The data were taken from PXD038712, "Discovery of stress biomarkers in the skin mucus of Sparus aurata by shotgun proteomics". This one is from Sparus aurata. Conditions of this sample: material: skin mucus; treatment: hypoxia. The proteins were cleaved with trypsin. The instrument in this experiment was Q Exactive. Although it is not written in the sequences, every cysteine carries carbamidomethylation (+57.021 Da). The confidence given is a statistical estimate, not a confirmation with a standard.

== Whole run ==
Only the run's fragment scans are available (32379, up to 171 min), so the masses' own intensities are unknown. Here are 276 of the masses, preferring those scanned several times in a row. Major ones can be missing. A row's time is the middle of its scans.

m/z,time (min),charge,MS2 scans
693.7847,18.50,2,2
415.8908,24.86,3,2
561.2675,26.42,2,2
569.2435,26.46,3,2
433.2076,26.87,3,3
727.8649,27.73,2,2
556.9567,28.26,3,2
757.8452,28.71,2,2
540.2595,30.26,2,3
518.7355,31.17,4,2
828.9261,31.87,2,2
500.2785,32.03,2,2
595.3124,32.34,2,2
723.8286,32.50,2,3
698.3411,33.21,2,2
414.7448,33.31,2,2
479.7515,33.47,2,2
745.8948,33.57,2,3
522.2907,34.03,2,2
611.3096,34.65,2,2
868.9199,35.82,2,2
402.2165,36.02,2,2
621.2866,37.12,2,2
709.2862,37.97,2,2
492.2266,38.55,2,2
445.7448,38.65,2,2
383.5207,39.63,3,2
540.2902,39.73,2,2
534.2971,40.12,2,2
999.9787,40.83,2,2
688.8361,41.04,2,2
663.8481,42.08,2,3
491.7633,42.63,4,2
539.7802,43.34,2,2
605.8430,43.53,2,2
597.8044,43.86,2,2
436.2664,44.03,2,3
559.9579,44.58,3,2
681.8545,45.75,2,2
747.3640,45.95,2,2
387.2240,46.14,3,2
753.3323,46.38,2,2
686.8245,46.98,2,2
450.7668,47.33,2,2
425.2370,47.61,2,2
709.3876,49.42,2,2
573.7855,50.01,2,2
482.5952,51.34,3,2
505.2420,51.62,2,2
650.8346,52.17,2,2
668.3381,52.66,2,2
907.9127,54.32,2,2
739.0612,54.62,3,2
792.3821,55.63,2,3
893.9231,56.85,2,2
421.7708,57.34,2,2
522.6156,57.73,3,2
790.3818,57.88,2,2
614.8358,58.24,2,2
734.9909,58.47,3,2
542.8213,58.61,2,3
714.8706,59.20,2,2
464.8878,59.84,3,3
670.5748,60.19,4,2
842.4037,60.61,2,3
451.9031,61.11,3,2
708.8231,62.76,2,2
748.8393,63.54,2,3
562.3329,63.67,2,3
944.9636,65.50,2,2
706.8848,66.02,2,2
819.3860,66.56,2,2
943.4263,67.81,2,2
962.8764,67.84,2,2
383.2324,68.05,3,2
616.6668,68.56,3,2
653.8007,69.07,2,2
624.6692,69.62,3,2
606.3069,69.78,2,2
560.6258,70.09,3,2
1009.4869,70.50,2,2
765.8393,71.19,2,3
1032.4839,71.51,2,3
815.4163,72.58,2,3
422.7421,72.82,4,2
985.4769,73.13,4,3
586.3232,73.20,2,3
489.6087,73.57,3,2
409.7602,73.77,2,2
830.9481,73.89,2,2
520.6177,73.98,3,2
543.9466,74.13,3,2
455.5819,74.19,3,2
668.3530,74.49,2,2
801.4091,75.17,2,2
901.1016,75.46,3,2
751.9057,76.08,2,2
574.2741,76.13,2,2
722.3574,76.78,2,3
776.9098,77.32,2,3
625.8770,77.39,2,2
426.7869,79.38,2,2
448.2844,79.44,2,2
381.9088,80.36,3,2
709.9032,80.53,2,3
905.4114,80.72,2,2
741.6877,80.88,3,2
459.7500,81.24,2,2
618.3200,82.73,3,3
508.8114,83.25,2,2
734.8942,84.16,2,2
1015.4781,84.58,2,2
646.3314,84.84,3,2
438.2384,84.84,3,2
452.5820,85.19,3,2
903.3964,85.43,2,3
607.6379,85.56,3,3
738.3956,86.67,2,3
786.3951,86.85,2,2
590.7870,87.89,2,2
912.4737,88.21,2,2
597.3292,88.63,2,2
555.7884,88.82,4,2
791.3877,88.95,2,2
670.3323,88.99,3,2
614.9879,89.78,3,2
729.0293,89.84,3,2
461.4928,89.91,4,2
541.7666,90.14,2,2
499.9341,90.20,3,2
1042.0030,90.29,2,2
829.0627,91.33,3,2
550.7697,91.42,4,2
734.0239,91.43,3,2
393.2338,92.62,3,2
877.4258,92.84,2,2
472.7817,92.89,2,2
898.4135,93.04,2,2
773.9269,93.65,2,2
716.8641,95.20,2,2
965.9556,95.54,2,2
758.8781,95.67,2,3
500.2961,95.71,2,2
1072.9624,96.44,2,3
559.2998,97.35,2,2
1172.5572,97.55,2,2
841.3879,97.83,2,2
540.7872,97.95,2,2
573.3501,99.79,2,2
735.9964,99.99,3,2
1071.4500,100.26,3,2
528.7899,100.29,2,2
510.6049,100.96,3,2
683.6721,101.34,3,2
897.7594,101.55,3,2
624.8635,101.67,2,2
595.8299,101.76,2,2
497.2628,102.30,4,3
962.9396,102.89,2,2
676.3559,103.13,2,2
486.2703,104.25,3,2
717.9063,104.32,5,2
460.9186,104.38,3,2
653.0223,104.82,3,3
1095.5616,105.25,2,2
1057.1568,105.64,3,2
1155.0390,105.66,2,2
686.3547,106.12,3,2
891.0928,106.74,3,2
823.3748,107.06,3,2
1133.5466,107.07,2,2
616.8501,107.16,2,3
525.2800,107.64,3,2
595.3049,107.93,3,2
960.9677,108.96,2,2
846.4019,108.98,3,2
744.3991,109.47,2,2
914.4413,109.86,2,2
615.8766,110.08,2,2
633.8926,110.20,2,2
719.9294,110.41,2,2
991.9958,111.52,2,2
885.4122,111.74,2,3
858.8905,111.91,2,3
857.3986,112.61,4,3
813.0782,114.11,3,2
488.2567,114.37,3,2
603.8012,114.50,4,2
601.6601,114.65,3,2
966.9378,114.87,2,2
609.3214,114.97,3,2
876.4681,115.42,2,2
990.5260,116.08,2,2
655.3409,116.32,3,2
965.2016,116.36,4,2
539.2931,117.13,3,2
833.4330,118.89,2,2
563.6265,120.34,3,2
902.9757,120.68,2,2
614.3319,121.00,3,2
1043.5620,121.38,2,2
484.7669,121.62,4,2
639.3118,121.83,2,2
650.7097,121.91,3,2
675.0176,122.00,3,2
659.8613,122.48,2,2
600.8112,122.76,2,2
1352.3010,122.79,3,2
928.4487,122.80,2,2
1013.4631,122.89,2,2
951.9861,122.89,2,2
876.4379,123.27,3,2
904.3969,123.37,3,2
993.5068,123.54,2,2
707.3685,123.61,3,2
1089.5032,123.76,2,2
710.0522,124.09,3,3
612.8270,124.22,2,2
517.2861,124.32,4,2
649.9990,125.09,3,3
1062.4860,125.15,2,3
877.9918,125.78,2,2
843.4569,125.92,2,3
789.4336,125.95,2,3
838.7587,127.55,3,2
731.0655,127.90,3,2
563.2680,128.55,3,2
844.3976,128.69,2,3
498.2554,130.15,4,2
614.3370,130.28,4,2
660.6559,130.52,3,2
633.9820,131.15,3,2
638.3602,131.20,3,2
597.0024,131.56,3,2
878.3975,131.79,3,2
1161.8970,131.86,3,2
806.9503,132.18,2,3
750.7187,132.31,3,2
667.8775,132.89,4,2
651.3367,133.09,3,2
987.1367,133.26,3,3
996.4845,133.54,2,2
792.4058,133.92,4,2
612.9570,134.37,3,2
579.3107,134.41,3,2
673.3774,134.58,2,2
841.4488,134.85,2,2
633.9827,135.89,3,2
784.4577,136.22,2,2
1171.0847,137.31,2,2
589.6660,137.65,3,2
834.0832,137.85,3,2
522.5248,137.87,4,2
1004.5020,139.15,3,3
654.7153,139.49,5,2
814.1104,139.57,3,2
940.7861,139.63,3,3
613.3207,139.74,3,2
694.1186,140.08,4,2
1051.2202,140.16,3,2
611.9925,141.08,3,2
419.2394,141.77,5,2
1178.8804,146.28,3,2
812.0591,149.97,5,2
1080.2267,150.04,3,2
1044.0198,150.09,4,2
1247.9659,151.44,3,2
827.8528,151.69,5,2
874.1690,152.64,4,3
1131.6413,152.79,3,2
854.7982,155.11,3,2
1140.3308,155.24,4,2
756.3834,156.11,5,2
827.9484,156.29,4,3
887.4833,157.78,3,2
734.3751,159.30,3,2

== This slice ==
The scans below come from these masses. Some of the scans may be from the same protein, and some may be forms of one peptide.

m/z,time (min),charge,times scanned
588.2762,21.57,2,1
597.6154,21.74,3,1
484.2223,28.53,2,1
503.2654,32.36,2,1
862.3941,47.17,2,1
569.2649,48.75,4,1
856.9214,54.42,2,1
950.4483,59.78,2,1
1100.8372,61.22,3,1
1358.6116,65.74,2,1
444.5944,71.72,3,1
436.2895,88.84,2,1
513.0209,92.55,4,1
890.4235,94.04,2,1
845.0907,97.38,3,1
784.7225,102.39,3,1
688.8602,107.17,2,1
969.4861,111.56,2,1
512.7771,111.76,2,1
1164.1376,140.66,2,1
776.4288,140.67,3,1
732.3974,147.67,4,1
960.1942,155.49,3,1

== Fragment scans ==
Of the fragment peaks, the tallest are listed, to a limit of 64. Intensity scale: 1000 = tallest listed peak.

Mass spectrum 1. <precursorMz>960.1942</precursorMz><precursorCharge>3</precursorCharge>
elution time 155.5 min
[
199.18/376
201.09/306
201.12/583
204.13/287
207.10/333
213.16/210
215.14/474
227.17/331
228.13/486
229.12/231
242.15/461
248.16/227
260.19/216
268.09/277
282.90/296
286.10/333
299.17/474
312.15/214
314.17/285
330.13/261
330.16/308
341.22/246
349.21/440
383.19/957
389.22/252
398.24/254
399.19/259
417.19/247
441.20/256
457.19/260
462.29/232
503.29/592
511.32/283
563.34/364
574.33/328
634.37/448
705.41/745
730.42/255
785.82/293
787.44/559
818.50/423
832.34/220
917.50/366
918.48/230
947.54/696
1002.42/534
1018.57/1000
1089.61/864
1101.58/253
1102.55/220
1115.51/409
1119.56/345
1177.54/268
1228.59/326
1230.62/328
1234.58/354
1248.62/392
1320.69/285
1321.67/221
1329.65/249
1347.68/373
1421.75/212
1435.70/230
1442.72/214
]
Peaks accounted for:
b2: 213.16
y2: 248.16
IQG internal: 299.17
TVE-H2O internal: 312.15
AEI internal: 314.17
TVE internal: 330.16
b3: 341.22
y3: 349.21
b4: 398.24
y4: 462.29
b5: 511.32
y5: 563.34
y6: 634.37
y7: 705.41
y8: 818.50
b9: 917.50
y9: 947.54
y10: 1018.57
y11: 1089.61
b11-H2O: 1101.58
Leading candidate: VIQGLYSGVTTVELDTLAAEIAATLTTK, almost certain

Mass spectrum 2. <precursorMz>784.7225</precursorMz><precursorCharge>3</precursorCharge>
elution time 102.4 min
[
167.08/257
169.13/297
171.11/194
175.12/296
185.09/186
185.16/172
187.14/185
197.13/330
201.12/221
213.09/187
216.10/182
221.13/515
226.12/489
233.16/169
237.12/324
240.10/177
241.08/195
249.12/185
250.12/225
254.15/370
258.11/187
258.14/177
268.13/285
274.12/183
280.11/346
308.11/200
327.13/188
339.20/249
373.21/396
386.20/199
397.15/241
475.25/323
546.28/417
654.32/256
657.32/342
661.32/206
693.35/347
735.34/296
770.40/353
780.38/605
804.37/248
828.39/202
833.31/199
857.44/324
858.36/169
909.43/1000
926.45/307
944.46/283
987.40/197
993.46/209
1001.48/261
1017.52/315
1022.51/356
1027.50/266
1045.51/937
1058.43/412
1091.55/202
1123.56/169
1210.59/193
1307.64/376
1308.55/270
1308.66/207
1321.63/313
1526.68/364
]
Peaks accounted for:
b2-H2O: 241.08
y2-H2O: 258.14
y3-H2O: 386.20
y4: 475.25
y5: 546.28
y12++: 654.32
b5: 657.32
y6: 693.35
b6: 770.40
y7: 780.38
y8: 909.43
b8-H2O: 926.45
b8: 944.46
a9: 1017.52
y9: 1022.51
b9-H2O: 1027.50
b9: 1045.51
y10: 1123.56
y11: 1210.59
y12: 1307.64
Leading candidate: EERELLSSTPSTIESFAAQEK, almost certain

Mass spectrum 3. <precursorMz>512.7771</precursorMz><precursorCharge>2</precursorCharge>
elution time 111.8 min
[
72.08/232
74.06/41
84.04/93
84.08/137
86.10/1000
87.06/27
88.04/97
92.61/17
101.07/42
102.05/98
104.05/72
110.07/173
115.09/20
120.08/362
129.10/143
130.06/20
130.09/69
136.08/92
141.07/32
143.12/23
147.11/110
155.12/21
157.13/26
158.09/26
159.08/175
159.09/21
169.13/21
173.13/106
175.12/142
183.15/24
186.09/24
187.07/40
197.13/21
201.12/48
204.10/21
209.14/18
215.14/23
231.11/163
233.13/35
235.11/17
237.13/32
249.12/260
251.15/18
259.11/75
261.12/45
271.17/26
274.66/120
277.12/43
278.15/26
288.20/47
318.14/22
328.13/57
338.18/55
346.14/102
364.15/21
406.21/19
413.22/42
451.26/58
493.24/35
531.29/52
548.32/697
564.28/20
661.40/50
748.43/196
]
Peaks accounted for:
imm E-H2O: 84.04
imm L/I: 86.10
a1: 102.05
imm F: 120.08
imm Y: 136.08
y1-NH3: 158.09
SL-CO internal: 173.13
y1: 175.12
SL internal: 201.12
PY-CO internal: 233.13
FS internal: 235.11
a2: 249.12
b2-H2O: 259.11
PY internal: 261.12
y2-NH3: 271.17
y4++: 274.66
b2: 277.12
y2: 288.20
b3-H2O: 346.14
b3: 364.15
y3: 451.26
y4-NH3: 531.29
y4: 548.32
y5: 661.40
y6: 748.43
Leading candidate: EFSLPYLR, almost certain

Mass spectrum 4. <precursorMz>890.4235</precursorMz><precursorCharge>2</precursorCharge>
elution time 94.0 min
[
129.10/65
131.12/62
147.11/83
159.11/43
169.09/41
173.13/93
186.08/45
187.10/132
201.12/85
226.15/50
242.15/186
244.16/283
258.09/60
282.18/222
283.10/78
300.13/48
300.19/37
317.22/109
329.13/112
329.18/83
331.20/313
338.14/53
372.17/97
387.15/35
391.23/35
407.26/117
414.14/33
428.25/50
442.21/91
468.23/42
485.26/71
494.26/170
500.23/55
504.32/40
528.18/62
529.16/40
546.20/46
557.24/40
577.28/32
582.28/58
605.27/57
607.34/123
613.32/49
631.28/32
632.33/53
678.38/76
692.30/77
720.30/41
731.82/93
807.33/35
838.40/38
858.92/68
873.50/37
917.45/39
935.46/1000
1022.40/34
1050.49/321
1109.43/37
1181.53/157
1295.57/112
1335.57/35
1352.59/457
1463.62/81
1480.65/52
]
Peaks accounted for:
y1-H2O: 129.10
y1: 147.11
a2: 159.11
b2-H2O: 169.09
b2: 187.10
y2: 244.16
PC internal: 258.09
b3-H2O: 282.18
QGN internal: 300.13
b3: 300.19
PCA internal: 329.13
SLQ internal: 329.18
y3: 331.20
b4: 428.25
PCAL internal: 442.21
y8++: 468.23
y4: 494.26
b6-NH3: 582.28
PCALY internal: 605.27
y5: 607.34
y6: 678.38
PCALYS internal: 692.30
y13-H2O++: 731.82
y7: 838.40
y8-H2O: 917.45
y8: 935.46
y9: 1050.49
y10: 1181.53
y11: 1295.57
y12-NH3: 1335.57
y12: 1352.59
y13-NH3: 1463.62
y13: 1480.65
Leading candidate: VSLQGNMDPCALYSPK, almost certain

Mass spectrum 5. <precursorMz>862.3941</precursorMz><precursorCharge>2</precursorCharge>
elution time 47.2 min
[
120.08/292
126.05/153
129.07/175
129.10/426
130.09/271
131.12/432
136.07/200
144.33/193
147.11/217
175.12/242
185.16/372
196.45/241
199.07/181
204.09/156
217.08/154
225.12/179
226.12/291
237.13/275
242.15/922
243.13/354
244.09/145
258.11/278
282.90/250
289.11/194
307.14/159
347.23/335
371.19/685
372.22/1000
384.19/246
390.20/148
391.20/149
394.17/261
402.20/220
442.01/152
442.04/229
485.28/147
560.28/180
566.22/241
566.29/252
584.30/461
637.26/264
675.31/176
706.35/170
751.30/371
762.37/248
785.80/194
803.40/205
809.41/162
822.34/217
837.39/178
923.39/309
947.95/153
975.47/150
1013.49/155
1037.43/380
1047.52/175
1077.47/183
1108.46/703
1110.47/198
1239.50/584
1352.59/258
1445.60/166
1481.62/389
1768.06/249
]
Peaks accounted for:
y1-H2O: 129.10
y1-NH3: 130.09
y1: 147.11
b2-NH3: 225.12
b2: 242.15
AGD internal: 244.09
y2: 307.14
b3: 371.19
y3: 394.17
y5: 566.22
y6: 637.26
y7: 751.30
y8: 822.34
y9: 923.39
y10: 1037.43
y11: 1108.46
y12: 1239.50
y13: 1352.59
y14: 1481.62
Leading candidate: LQELMANTANAGDSCK at M+1, almost certain

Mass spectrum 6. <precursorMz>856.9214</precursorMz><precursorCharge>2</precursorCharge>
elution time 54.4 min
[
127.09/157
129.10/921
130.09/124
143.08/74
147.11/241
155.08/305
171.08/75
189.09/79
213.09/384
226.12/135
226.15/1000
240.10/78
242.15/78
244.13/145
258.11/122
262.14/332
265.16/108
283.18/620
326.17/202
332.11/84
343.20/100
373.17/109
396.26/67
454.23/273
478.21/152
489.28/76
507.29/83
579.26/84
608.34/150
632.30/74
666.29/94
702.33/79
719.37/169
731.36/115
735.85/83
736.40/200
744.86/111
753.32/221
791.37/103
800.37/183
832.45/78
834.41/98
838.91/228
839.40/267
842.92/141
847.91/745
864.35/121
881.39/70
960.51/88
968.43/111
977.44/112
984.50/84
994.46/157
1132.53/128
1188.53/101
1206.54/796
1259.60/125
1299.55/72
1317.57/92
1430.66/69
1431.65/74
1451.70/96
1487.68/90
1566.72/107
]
Peaks accounted for: none
Leading candidate: unknown

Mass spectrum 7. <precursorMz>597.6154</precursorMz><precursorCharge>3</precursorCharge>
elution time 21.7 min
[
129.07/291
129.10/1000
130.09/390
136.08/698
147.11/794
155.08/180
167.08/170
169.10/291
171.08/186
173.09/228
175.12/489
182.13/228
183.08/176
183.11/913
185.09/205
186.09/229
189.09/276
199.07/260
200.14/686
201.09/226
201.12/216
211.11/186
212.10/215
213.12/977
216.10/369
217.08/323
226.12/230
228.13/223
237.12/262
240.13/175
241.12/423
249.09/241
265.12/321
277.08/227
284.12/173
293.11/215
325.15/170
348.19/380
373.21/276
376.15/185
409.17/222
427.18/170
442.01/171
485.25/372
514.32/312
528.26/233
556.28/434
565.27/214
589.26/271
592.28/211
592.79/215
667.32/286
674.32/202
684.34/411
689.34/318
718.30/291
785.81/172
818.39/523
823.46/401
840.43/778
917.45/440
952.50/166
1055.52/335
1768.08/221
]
Peaks accounted for:
y1-H2O: 129.10
y1-NH3: 130.09
imm Y: 136.08
y1: 147.11
a2: 200.14
b2-NH3: 211.11
b2: 228.13
b3-H2O: 325.15
y3: 348.19
b4-NH3: 427.18
y4: 485.25
y10++: 528.26
y5: 556.28
b5-H2O: 589.26
y11++: 592.79
y6-NH3: 667.32
y12++: 674.32
y6: 684.34
b6-H2O: 718.30
y8: 840.43
y10: 1055.52
Leading candidate: QVDTYESQGVQAHSNK, almost certain

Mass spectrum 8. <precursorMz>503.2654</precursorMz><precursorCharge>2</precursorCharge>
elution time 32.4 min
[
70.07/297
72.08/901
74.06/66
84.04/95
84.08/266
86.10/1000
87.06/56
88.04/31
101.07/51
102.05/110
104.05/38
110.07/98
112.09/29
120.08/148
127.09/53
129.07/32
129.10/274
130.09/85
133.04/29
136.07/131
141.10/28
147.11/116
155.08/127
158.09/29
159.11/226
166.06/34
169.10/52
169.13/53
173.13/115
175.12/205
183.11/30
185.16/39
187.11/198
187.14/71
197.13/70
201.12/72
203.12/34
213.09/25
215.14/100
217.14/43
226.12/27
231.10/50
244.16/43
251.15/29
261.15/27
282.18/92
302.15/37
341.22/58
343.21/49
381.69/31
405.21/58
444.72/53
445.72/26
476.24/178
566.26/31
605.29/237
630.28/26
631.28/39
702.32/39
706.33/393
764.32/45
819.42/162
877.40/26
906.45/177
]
Peaks accounted for:
imm V: 72.08
imm T: 74.06
imm E-H2O: 84.04
imm L/I: 86.10
imm E: 102.05
imm R-NH3: 112.09
y1-NH3: 158.09
a2: 159.11
b2-H2O: 169.10
SL-CO internal: 173.13
y1: 175.12
SL-H2O internal: 183.11
b2: 187.11
LT-CO internal: 187.14
LT-H2O internal: 197.13
SL internal: 201.12
TE-H2O internal: 213.09
LT internal: 215.14
TE internal: 231.10
b3-H2O: 282.18
y3: 405.21
y8-H2O++: 444.72
y4: 476.24
y5: 605.29
y6: 706.33
y7: 819.42
y8: 906.45
Leading candidate: VSLTEATER, almost certain

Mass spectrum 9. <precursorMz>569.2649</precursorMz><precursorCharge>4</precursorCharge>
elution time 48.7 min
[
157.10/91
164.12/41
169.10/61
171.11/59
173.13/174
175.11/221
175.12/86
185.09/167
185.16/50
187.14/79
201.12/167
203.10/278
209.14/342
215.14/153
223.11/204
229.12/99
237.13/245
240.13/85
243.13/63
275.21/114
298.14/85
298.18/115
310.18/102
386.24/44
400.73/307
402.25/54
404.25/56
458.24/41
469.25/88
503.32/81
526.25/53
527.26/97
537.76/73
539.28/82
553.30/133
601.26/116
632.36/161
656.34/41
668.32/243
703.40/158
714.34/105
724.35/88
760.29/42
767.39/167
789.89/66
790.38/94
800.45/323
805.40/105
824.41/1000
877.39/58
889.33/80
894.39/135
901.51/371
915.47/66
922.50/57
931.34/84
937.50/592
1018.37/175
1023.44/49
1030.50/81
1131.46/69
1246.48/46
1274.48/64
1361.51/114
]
Peaks accounted for:
a2: 173.13
b2: 201.12
y2: 275.21
PAE internal: 298.14
y3-H2O: 386.24
y7++: 400.73
y3: 404.25
y8++: 458.24
y4: 503.32
PAEVE internal: 526.25
y5: 632.36
y6: 703.40
y7: 800.45
y8: 915.47
y9: 1030.50
b9: 1131.46
Leading candidate: ISYQDHEEELDDPAEVEKK, almost certain

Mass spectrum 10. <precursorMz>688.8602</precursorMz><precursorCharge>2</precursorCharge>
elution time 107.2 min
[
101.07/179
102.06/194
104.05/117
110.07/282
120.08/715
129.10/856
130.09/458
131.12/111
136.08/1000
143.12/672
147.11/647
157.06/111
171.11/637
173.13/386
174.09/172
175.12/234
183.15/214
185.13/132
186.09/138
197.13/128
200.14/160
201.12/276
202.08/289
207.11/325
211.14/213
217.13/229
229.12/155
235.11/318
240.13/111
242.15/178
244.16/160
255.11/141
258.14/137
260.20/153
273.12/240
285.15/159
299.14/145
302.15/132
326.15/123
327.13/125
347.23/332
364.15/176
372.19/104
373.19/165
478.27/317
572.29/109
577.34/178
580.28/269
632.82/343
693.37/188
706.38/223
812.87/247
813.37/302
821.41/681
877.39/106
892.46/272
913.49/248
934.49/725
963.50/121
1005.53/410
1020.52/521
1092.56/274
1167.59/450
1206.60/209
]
Peaks accounted for:
imm E: 102.06
imm M: 104.05
y1-H2O: 129.10
y1-NH3: 130.09
a2: 143.12
y1: 147.11
b2: 171.11
ANS-H2O internal: 255.11
y2: 260.20
ANS internal: 273.12
b3: 285.15
y3: 347.23
b4: 372.19
y4: 478.27
y5: 577.34
y6: 706.38
y7: 821.41
y8: 934.49
y9: 1005.53
y10: 1092.56
y11: 1206.60
Leading candidate: VANSALDEVMSLK, almost certain

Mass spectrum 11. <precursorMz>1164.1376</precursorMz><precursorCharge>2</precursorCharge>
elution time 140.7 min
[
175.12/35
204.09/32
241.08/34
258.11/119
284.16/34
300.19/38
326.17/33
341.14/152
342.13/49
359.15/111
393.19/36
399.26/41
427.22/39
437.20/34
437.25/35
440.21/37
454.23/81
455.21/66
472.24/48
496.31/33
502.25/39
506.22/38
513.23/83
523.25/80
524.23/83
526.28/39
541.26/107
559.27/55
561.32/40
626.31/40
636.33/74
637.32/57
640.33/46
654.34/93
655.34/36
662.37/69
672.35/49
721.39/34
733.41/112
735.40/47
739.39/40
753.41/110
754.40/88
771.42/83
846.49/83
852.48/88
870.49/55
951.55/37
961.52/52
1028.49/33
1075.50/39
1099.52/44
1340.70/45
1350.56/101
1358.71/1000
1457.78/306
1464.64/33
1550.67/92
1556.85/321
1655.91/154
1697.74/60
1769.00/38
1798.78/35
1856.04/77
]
Peaks accounted for:
b2-NH3: 241.08
b2: 258.11
VPS internal: 284.16
SLV internal: 300.19
b3-H2O: 341.14
b3-NH3: 342.13
b3: 359.15
SLVV internal: 399.26
b4-H2O: 454.23
b4-NH3: 455.21
b4: 472.24
PSNVD internal: 513.23
b5-H2O: 541.26
b5: 559.27
y5: 561.32
PSNVDI internal: 626.31
b6-H2O: 654.34
y6: 662.37
b6: 672.35
y7: 733.41
b7-H2O: 753.41
b7-NH3: 754.40
b7: 771.42
y8: 846.49
b8-H2O: 852.48
b8: 870.49
b9-H2O: 951.55
y9: 961.52
y13-H2O: 1340.70
y13: 1358.71
y14: 1457.78
y15: 1556.85
y16: 1655.91
y17: 1769.00
y18: 1856.04
Leading candidate: QETISLVVVPSNVDIATTEALK, almost certain
Probable second peptide in the scan: VLGPYTFSICDTTGYTDYVR, charge 2, m/z 1164.54; its peaks: y1 175.12, y3 437.25, y9 1075.50, y11 1350.56, y13 1550.67, y14 1697.74, y15 1798.78

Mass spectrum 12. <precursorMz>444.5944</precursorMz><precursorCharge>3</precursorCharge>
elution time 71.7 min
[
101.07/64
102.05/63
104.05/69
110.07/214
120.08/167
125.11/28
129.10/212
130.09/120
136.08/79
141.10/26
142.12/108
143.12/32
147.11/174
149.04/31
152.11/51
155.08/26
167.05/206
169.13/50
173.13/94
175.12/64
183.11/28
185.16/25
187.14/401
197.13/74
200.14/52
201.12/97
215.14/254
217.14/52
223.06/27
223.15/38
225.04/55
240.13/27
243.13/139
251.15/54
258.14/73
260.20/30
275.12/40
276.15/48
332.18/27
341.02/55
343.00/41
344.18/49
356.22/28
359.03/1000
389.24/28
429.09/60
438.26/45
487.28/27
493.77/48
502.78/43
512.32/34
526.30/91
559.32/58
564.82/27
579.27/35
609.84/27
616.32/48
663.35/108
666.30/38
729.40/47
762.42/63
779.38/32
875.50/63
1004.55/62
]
Peaks accounted for:
imm E: 102.05
imm H: 110.07
y1-H2O: 129.10
y1-NH3: 130.09
y1: 147.11
a2: 187.14
b2-H2O: 197.13
b2: 215.14
y2-H2O: 258.14
y2: 276.15
y5++: 332.18
TLE internal: 344.18
LEL internal: 356.22
y3: 389.24
y7++: 438.26
LVHH internal: 487.28
y8-H2O++: 493.77
y8++: 502.78
y4: 526.30
y9++: 559.32
y10++: 609.84
y5: 663.35
y6: 762.42
y7: 875.50
y8: 1004.55
Leading candidate: LTLELVHHIEK, almost certain

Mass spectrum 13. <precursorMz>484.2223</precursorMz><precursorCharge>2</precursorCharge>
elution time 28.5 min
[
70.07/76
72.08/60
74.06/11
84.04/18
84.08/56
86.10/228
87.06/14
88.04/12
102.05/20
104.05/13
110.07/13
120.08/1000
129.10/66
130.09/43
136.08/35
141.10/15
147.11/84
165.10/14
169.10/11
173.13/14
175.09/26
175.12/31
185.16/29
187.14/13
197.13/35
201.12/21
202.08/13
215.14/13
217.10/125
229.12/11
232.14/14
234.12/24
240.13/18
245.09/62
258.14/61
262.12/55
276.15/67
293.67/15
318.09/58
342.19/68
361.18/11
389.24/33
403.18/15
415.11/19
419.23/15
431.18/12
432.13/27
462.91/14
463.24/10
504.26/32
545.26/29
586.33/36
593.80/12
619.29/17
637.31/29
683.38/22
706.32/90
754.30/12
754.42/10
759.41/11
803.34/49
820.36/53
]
Peaks accounted for:
imm E-H2O: 84.04
imm K-NH3: 84.08
imm L/I: 86.10
imm N: 87.06
imm D: 88.04
imm E: 102.05
imm F: 120.08
y1-H2O: 129.10
y1-NH3: 130.09
y1: 147.11
DI-CO internal: 201.12
NS internal: 202.08
DI internal: 229.12
a2: 234.12
b2-NH3: 245.09
y2-H2O: 258.14
b2: 262.12
y2: 276.15
SDD internal: 318.09
y3: 389.24
SDDI internal: 431.18
NSDD internal: 432.13
y4: 504.26
y5: 619.29
y6: 706.32
y7-NH3: 803.34
y7: 820.36
Leading candidate: FNSDDIEK, almost certain

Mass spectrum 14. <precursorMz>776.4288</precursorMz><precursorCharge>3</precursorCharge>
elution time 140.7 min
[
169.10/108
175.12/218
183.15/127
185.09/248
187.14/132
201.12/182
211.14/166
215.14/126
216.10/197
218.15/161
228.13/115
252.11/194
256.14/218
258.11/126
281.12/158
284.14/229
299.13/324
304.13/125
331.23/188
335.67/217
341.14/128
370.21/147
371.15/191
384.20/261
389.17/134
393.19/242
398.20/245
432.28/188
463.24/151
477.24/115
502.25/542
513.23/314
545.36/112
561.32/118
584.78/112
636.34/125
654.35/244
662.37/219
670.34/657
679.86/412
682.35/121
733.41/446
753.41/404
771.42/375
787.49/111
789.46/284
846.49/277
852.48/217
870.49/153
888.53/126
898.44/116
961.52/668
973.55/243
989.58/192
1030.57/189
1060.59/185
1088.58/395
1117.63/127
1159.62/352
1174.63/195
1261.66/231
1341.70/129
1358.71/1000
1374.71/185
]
Same neutral mass as scan 11, in a different charge state and at about the same time. Recurring here: scan 11's b7, b8, y5, y6, y7, y8, y9 and y13.
Peaks accounted for:
b2: 258.11
PSN-H2O internal: 281.12
PSN internal: 299.13
y3: 331.23
b3-H2O: 341.14
VPSN internal: 398.20
PSNVD internal: 513.23
y5: 561.32
b6-H2O: 654.35
y6: 662.37
y13++: 679.86
y7: 733.41
b7-H2O: 753.41
b7: 771.42
y8: 846.49
b8-H2O: 852.48
b8: 870.49
y9: 961.52
y10: 1060.59
y11: 1174.63
y12: 1261.66
y13: 1358.71
Leading candidate: QETISLVVVPSNVDIATTEALK, almost certain
Probable second peptide in the scan: HNHLPAPWSQADGEELLTLAK, charge 3, m/z 776.40; its peaks: y2 218.15, b2 252.11, b3 389.17, y4 432.28, b4 502.25, y5 545.36, b6 670.34, y7 787.49, y9 973.55, y10 1088.58, y11 1159.62, y13 1374.71

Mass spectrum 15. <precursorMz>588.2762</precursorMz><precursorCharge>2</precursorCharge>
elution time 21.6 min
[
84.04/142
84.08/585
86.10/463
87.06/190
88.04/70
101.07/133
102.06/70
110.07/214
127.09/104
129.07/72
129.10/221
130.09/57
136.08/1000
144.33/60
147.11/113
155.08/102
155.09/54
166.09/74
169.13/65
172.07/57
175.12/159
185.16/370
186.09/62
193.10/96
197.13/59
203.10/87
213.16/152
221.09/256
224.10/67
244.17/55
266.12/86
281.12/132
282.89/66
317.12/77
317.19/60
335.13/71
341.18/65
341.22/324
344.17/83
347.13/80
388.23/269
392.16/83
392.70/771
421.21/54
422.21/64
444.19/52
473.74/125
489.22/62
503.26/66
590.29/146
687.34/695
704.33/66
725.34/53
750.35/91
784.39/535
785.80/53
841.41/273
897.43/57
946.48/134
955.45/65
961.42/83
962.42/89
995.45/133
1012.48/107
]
Peaks accounted for:
imm N: 87.06
imm D: 88.04
GP-CO internal: 127.09
imm Y: 136.08
GP internal: 155.08
GN internal: 172.07
y1: 175.12
a2: 193.10
b2: 221.09
b3-H2O: 317.12
y3: 317.19
b3: 335.13
y7++: 344.17
y4: 388.23
b4: 392.16
y8++: 392.70
y9++: 421.21
y5: 503.26
y6: 590.29
y7: 687.34
y8: 784.39
y9: 841.41
y10: 955.45
y11-NH3: 995.45
y11: 1012.48
Leading candidate: YGNGPPSDAAAR, almost certain

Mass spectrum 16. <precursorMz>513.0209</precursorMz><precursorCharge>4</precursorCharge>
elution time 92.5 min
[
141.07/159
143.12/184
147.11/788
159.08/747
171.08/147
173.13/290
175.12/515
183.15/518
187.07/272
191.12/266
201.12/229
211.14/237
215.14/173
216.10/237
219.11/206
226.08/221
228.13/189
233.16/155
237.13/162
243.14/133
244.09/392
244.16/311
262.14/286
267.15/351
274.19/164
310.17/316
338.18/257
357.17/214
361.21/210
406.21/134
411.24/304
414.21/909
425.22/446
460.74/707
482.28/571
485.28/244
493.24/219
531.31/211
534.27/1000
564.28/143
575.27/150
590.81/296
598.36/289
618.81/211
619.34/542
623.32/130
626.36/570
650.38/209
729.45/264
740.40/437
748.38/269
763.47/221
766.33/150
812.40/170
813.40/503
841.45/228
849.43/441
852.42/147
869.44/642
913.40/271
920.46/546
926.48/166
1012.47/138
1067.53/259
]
Peaks accounted for:
y1: 175.12
FA-CO internal: 191.12
NE-CO internal: 216.10
FA internal: 219.11
NE-H2O internal: 226.08
IN internal: 228.13
HV internal: 237.13
NE internal: 244.09
y2: 274.19
y5++: 310.17
QEV internal: 357.17
y3: 411.24
b3: 414.21
y7++: 425.22
y8++: 460.74
y4: 482.28
y9++: 534.27
y10++: 590.81
a5: 598.36
y5: 619.34
b5: 626.36
b6: 740.40
y6: 748.38
a7: 841.45
y7: 849.43
b7-NH3: 852.42
b7: 869.44
y8: 920.46
y9: 1067.53
Leading candidate: RQEVINELFATEHAHVR, almost certain

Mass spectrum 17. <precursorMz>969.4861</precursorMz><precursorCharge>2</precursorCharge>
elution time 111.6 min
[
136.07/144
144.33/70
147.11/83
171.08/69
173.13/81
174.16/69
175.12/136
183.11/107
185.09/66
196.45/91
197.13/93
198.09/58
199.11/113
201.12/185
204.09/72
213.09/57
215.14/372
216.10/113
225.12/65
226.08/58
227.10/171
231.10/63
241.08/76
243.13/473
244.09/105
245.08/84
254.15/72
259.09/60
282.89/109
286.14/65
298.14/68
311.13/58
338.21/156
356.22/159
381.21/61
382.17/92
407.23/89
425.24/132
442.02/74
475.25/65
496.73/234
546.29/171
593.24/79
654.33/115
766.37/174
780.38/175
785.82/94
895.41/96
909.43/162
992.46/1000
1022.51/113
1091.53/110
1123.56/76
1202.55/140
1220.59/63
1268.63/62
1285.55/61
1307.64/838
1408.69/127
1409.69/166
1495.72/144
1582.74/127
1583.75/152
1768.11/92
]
Relative to scan 2, this peptide measures about 414.19 Da lighter. Recurring here: that scan's y4, y5, y7, y8, y9, y10, y12 and y12++. Shifted by that mass: scan 2's b5 to 243.13 (b2 here), b6 to 356.22 (b3 here).
Peaks accounted for:
y1: 147.11
a2: 215.14
b2-H2O: 225.12
b2: 243.13
STP internal: 286.14
b3-H2O: 338.21
b3: 356.22
b4-H2O: 425.24
y4: 475.25
y5: 546.29
y12++: 654.33
y7: 780.38
y8: 909.43
y9: 1022.51
y10: 1123.56
y12: 1307.64
y13: 1408.69
y13 isotope: 1409.69
y14: 1495.72
y15: 1582.74
y15 isotope: 1583.75
Leading candidate: ELLSSTPSTIESFAAQEK, almost certain
Probable second peptide in the scan: MSQYTASLQNTSDEEEVPEAYLRED, charge 3, m/z 969.10; its peaks: y6 766.37, y7 895.41, y8 992.46, y9 1091.53

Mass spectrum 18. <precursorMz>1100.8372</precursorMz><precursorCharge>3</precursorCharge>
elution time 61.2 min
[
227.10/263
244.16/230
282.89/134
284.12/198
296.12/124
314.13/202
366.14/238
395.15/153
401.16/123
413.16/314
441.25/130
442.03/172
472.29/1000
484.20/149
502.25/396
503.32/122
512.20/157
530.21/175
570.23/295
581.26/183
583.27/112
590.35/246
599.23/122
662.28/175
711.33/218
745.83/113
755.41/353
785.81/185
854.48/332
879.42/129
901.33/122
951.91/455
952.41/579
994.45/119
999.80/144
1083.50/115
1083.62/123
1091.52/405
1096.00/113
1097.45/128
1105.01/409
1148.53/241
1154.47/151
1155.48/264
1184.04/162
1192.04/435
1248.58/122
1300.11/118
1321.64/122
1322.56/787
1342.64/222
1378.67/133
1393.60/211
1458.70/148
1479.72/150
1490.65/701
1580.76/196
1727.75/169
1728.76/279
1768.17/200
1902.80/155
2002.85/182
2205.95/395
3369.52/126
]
Peaks accounted for:
SPE-H2O internal: 296.12
SPE internal: 314.13
b4: 401.16
y4: 502.25
b5-H2O: 512.20
b5: 530.21
b6-H2O: 599.23
y29+++: 999.80
y10: 1091.52
y21-H2O++: 1096.00
y21++: 1105.01
y22++: 1148.53
y23++: 1192.04
y24++: 1248.58
y26++: 1342.64
y13: 1378.67
y14: 1479.72
y15: 1580.76
Leading candidate: ESSPESSTLSSPDTESVTTSTVSSADKTPEEK, highly likely

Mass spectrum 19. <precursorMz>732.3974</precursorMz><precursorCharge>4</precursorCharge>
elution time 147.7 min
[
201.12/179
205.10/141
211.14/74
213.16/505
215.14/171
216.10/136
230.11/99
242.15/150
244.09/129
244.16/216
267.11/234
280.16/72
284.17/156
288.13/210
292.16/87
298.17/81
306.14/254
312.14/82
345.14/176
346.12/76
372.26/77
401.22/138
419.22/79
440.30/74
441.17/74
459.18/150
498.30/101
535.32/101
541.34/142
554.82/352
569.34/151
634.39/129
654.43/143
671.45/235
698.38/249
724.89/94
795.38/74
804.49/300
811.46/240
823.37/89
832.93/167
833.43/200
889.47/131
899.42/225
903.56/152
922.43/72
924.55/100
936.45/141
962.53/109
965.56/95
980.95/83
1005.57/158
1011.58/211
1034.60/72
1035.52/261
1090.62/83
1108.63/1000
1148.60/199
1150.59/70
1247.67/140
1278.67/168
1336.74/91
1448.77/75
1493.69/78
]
Peaks accounted for: none
Leading candidate: unidentified

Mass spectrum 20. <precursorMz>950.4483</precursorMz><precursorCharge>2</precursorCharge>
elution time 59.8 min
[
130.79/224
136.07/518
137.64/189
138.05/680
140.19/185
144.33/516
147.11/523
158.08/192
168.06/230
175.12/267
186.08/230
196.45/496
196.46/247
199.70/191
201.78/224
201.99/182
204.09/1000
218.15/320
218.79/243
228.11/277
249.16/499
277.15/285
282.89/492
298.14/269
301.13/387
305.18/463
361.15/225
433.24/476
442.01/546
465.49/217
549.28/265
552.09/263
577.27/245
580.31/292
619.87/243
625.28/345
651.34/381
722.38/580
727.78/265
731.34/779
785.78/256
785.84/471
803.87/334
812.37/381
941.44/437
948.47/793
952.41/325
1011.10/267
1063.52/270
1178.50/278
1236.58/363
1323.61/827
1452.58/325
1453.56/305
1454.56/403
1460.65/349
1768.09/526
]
Peaks accounted for:
imm Y: 136.07
y1: 147.11
y2: 218.15
a2: 249.16
b2: 277.15
PEA internal: 298.14
YH internal: 301.13
y3: 305.18
y4: 433.24
a4: 549.28
b4: 577.27
y5: 580.31
b11++: 625.28
y6: 651.34
y7: 722.38
y15++: 812.37
precursor-H2O++: 941.44
y9: 948.47
b8: 952.41
b10: 1178.50
y12: 1236.58
y13: 1323.61
Leading candidate: YLYHSSSNPEAAFQSAK, almost certain

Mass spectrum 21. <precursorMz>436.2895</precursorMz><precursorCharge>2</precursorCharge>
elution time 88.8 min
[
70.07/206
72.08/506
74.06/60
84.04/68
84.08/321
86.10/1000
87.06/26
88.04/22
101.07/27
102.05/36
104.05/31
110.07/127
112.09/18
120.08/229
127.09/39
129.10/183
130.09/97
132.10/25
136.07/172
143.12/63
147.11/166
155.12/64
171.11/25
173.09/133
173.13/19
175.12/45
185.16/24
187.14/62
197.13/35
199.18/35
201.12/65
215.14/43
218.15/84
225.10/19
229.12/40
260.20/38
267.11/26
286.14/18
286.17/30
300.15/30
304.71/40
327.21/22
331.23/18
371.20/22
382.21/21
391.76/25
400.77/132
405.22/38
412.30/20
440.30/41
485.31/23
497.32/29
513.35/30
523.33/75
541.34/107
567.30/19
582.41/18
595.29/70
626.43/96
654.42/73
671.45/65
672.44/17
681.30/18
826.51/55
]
Peaks accounted for:
imm T: 74.06
imm K-NH3: 84.08
imm L/I: 86.10
imm R-NH3: 112.09
y1-H2O: 129.10
y1-NH3: 130.09
a2: 143.12
y1: 147.11
b2: 171.11
y2-NH3: 201.12
y2: 218.15
TIA internal: 286.17
b3: 327.21
y3: 331.23
a4: 412.30
b4: 440.30
a5: 513.35
b5-H2O: 523.33
b5: 541.34
a6: 626.43
b6: 654.42
Leading candidate: GLRLTIAK, almost certain

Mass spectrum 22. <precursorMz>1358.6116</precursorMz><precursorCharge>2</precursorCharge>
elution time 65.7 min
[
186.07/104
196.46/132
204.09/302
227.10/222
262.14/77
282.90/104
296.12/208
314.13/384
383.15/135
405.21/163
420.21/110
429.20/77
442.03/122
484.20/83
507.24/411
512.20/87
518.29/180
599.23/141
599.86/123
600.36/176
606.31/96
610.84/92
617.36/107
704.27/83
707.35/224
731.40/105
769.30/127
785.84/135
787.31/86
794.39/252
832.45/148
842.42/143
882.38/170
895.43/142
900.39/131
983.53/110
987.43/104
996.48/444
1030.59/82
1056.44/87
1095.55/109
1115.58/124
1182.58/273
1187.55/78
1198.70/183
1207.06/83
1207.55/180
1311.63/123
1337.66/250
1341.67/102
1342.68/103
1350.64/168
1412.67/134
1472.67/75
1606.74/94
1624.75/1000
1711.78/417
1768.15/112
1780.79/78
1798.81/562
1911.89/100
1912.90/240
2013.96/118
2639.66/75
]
Relative to scan 18, this peptide measures about 584.28 Da lighter. Moved by the same mass: scan 18's y10 to 507.24 (y5 here), y13 to 794.39 (y8 here), y14 to 895.43 (y9 here), y15 to 996.48 (y10 here).
Peaks accounted for:
PE internal: 227.10
y2: 262.14
SPE-H2O internal: 296.12
SPE internal: 314.13
b4-H2O: 383.15
y4: 420.21
y5: 507.24
b5-H2O: 512.20
b6-H2O: 599.23
y6: 606.31
b7: 704.27
y7: 707.35
b8-H2O: 787.31
y8: 794.39
y9: 895.43
b9-H2O: 900.39
b10-H2O: 987.43
y10: 996.48
y11: 1095.55
y12: 1182.58
y24++: 1207.06
y24++ isotope: 1207.55
y13: 1311.63
y14: 1412.67
y16-H2O: 1606.74
y16: 1624.75
y17: 1711.78
y18-H2O: 1780.79
y18: 1798.81
y19: 1911.89
Leading candidate: ESSPESSTLSSPDTESVTTSTVSSADK, almost certain

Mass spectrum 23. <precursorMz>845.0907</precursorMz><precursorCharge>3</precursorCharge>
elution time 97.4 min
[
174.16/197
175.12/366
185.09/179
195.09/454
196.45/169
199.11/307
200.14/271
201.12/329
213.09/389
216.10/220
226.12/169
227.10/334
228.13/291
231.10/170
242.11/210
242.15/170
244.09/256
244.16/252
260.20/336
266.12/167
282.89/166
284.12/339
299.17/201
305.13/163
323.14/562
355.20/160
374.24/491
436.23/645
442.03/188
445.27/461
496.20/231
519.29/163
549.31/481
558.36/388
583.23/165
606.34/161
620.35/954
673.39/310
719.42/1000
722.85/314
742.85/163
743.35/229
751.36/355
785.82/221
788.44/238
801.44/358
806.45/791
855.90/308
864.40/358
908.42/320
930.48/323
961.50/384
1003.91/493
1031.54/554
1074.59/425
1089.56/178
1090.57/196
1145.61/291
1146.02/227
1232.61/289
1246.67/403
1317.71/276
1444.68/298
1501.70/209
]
Peaks accounted for:
SP internal: 185.09
b2: 195.09
PE-CO internal: 199.11
NL-CO internal: 200.14
PD internal: 213.09
NT internal: 216.10
PE internal: 227.10
NL internal: 228.13
TE internal: 231.10
QL internal: 242.15
QD internal: 244.09
y2: 260.20
HQ internal: 266.12
PEG internal: 284.12
LAN internal: 299.17
b3-H2O: 305.13
b3: 323.14
AVSP internal: 355.20
y3: 374.24
b4: 436.23
y4: 445.27
PEGPD internal: 496.20
b5: 549.31
y5: 558.36
PEGPDS internal: 583.23
b6: 620.35
y6: 673.39
b7: 719.42
y13++: 722.85
b15-H2O++: 742.85
b15-NH3++: 743.35
y14++: 751.36
b8-H2O: 788.44
y7: 801.44
b8: 806.45
y16-NH3++: 855.90
y16++: 864.40
y8: 930.48
y9: 1031.54
b11: 1089.56
b11 isotope: 1090.57
y11: 1232.61
y13: 1444.68
y14: 1501.70
Leading candidate: GHQLLAVSPEGPDSNTEQDLANLK, almost certain

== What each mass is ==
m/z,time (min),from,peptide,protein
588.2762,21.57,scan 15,YGNGPPSDAAAR,MX1
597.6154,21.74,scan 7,QVDTYESQGVQAHSNK,DST
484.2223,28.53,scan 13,FNSDDIEK,MANF
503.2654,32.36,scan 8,VSLTEATER,MX1
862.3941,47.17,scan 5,LQELMANTANAGDSCK at M+1,DST
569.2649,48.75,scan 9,ISYQDHEEELDDPAEVEKK,MX1
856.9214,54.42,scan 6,not assigned,-
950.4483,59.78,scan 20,YLYHSSSNPEAAFQSAK,NUP205
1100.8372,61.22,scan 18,ESSPESSTLSSPDTESVTTSTVSSADKTPEEK,ppp1r12c
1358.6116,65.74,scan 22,ESSPESSTLSSPDTESVTTSTVSSADK,ppp1r12c
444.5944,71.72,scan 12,LTLELVHHIEK,MX1
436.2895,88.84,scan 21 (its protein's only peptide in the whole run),GLRLTIAK,CACNA2D4 (rests on one peptide)
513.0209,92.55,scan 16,RQEVINELFATEHAHVR,arhgef1
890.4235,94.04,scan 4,VSLQGNMDPCALYSPK,UROD
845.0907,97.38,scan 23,GHQLLAVSPEGPDSNTEQDLANLK,DST
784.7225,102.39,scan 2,EERELLSSTPSTIESFAAQEK,luc7l3
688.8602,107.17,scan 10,VANSALDEVMSLK,arhgef1
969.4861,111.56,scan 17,ELLSSTPSTIESFAAQEK,luc7l3
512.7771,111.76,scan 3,EFSLPYLR,UROD
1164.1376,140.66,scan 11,QETISLVVVPSNVDIATTEALK,MX1
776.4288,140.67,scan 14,QETISLVVVPSNVDIATTEALK,MX1
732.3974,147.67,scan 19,not assigned,-
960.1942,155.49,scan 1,VIQGLYSGVTTVELDTLAAEIAATLTTK,RRM1

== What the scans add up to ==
- Scans 2 and 17: 2 peptides of LUC7-like 3 pre-mRNA splicing factor (luc7l3, A0A671UZ46). These scans cover residues 168-188 of its 474 residues.
- Scans 3 and 4: 2 peptides of Uroporphyrinogen decarboxylase (UROD, A0A671WWX7). These scans cover residues 246-253 and 313-328 of its 382 residues.
- Scans 5, 7 and 23: 3 peptides of Dystonin (DST, A0A671WQE1). These scans cover residues 3771-3786, 3908-3923 and 5236-5259 of its 6286 residues.
- Scans 8, 9, 11, 12, 14 and 15: 5 peptides of Interferon-induced GTP-binding protein Mx (MX1, A0A671UM70). These scans cover residues 87-105, 172-193, 253-261, 290-300 and 323-334 of its 678 residues.
- Scans 10 and 16: 2 peptides of Rho guanine nucleotide exchange factor (GEF) 1 (arhgef1, A0A671WCT3). These scans cover residues 566-582 and 992-1004 of its 1127 residues.
- Scans 18 and 22: 2 peptides of Protein phosphatase 1 regulatory subunit (ppp1r12c, A0A671TMA3). These scans cover residues 394-425 of its 702 residues.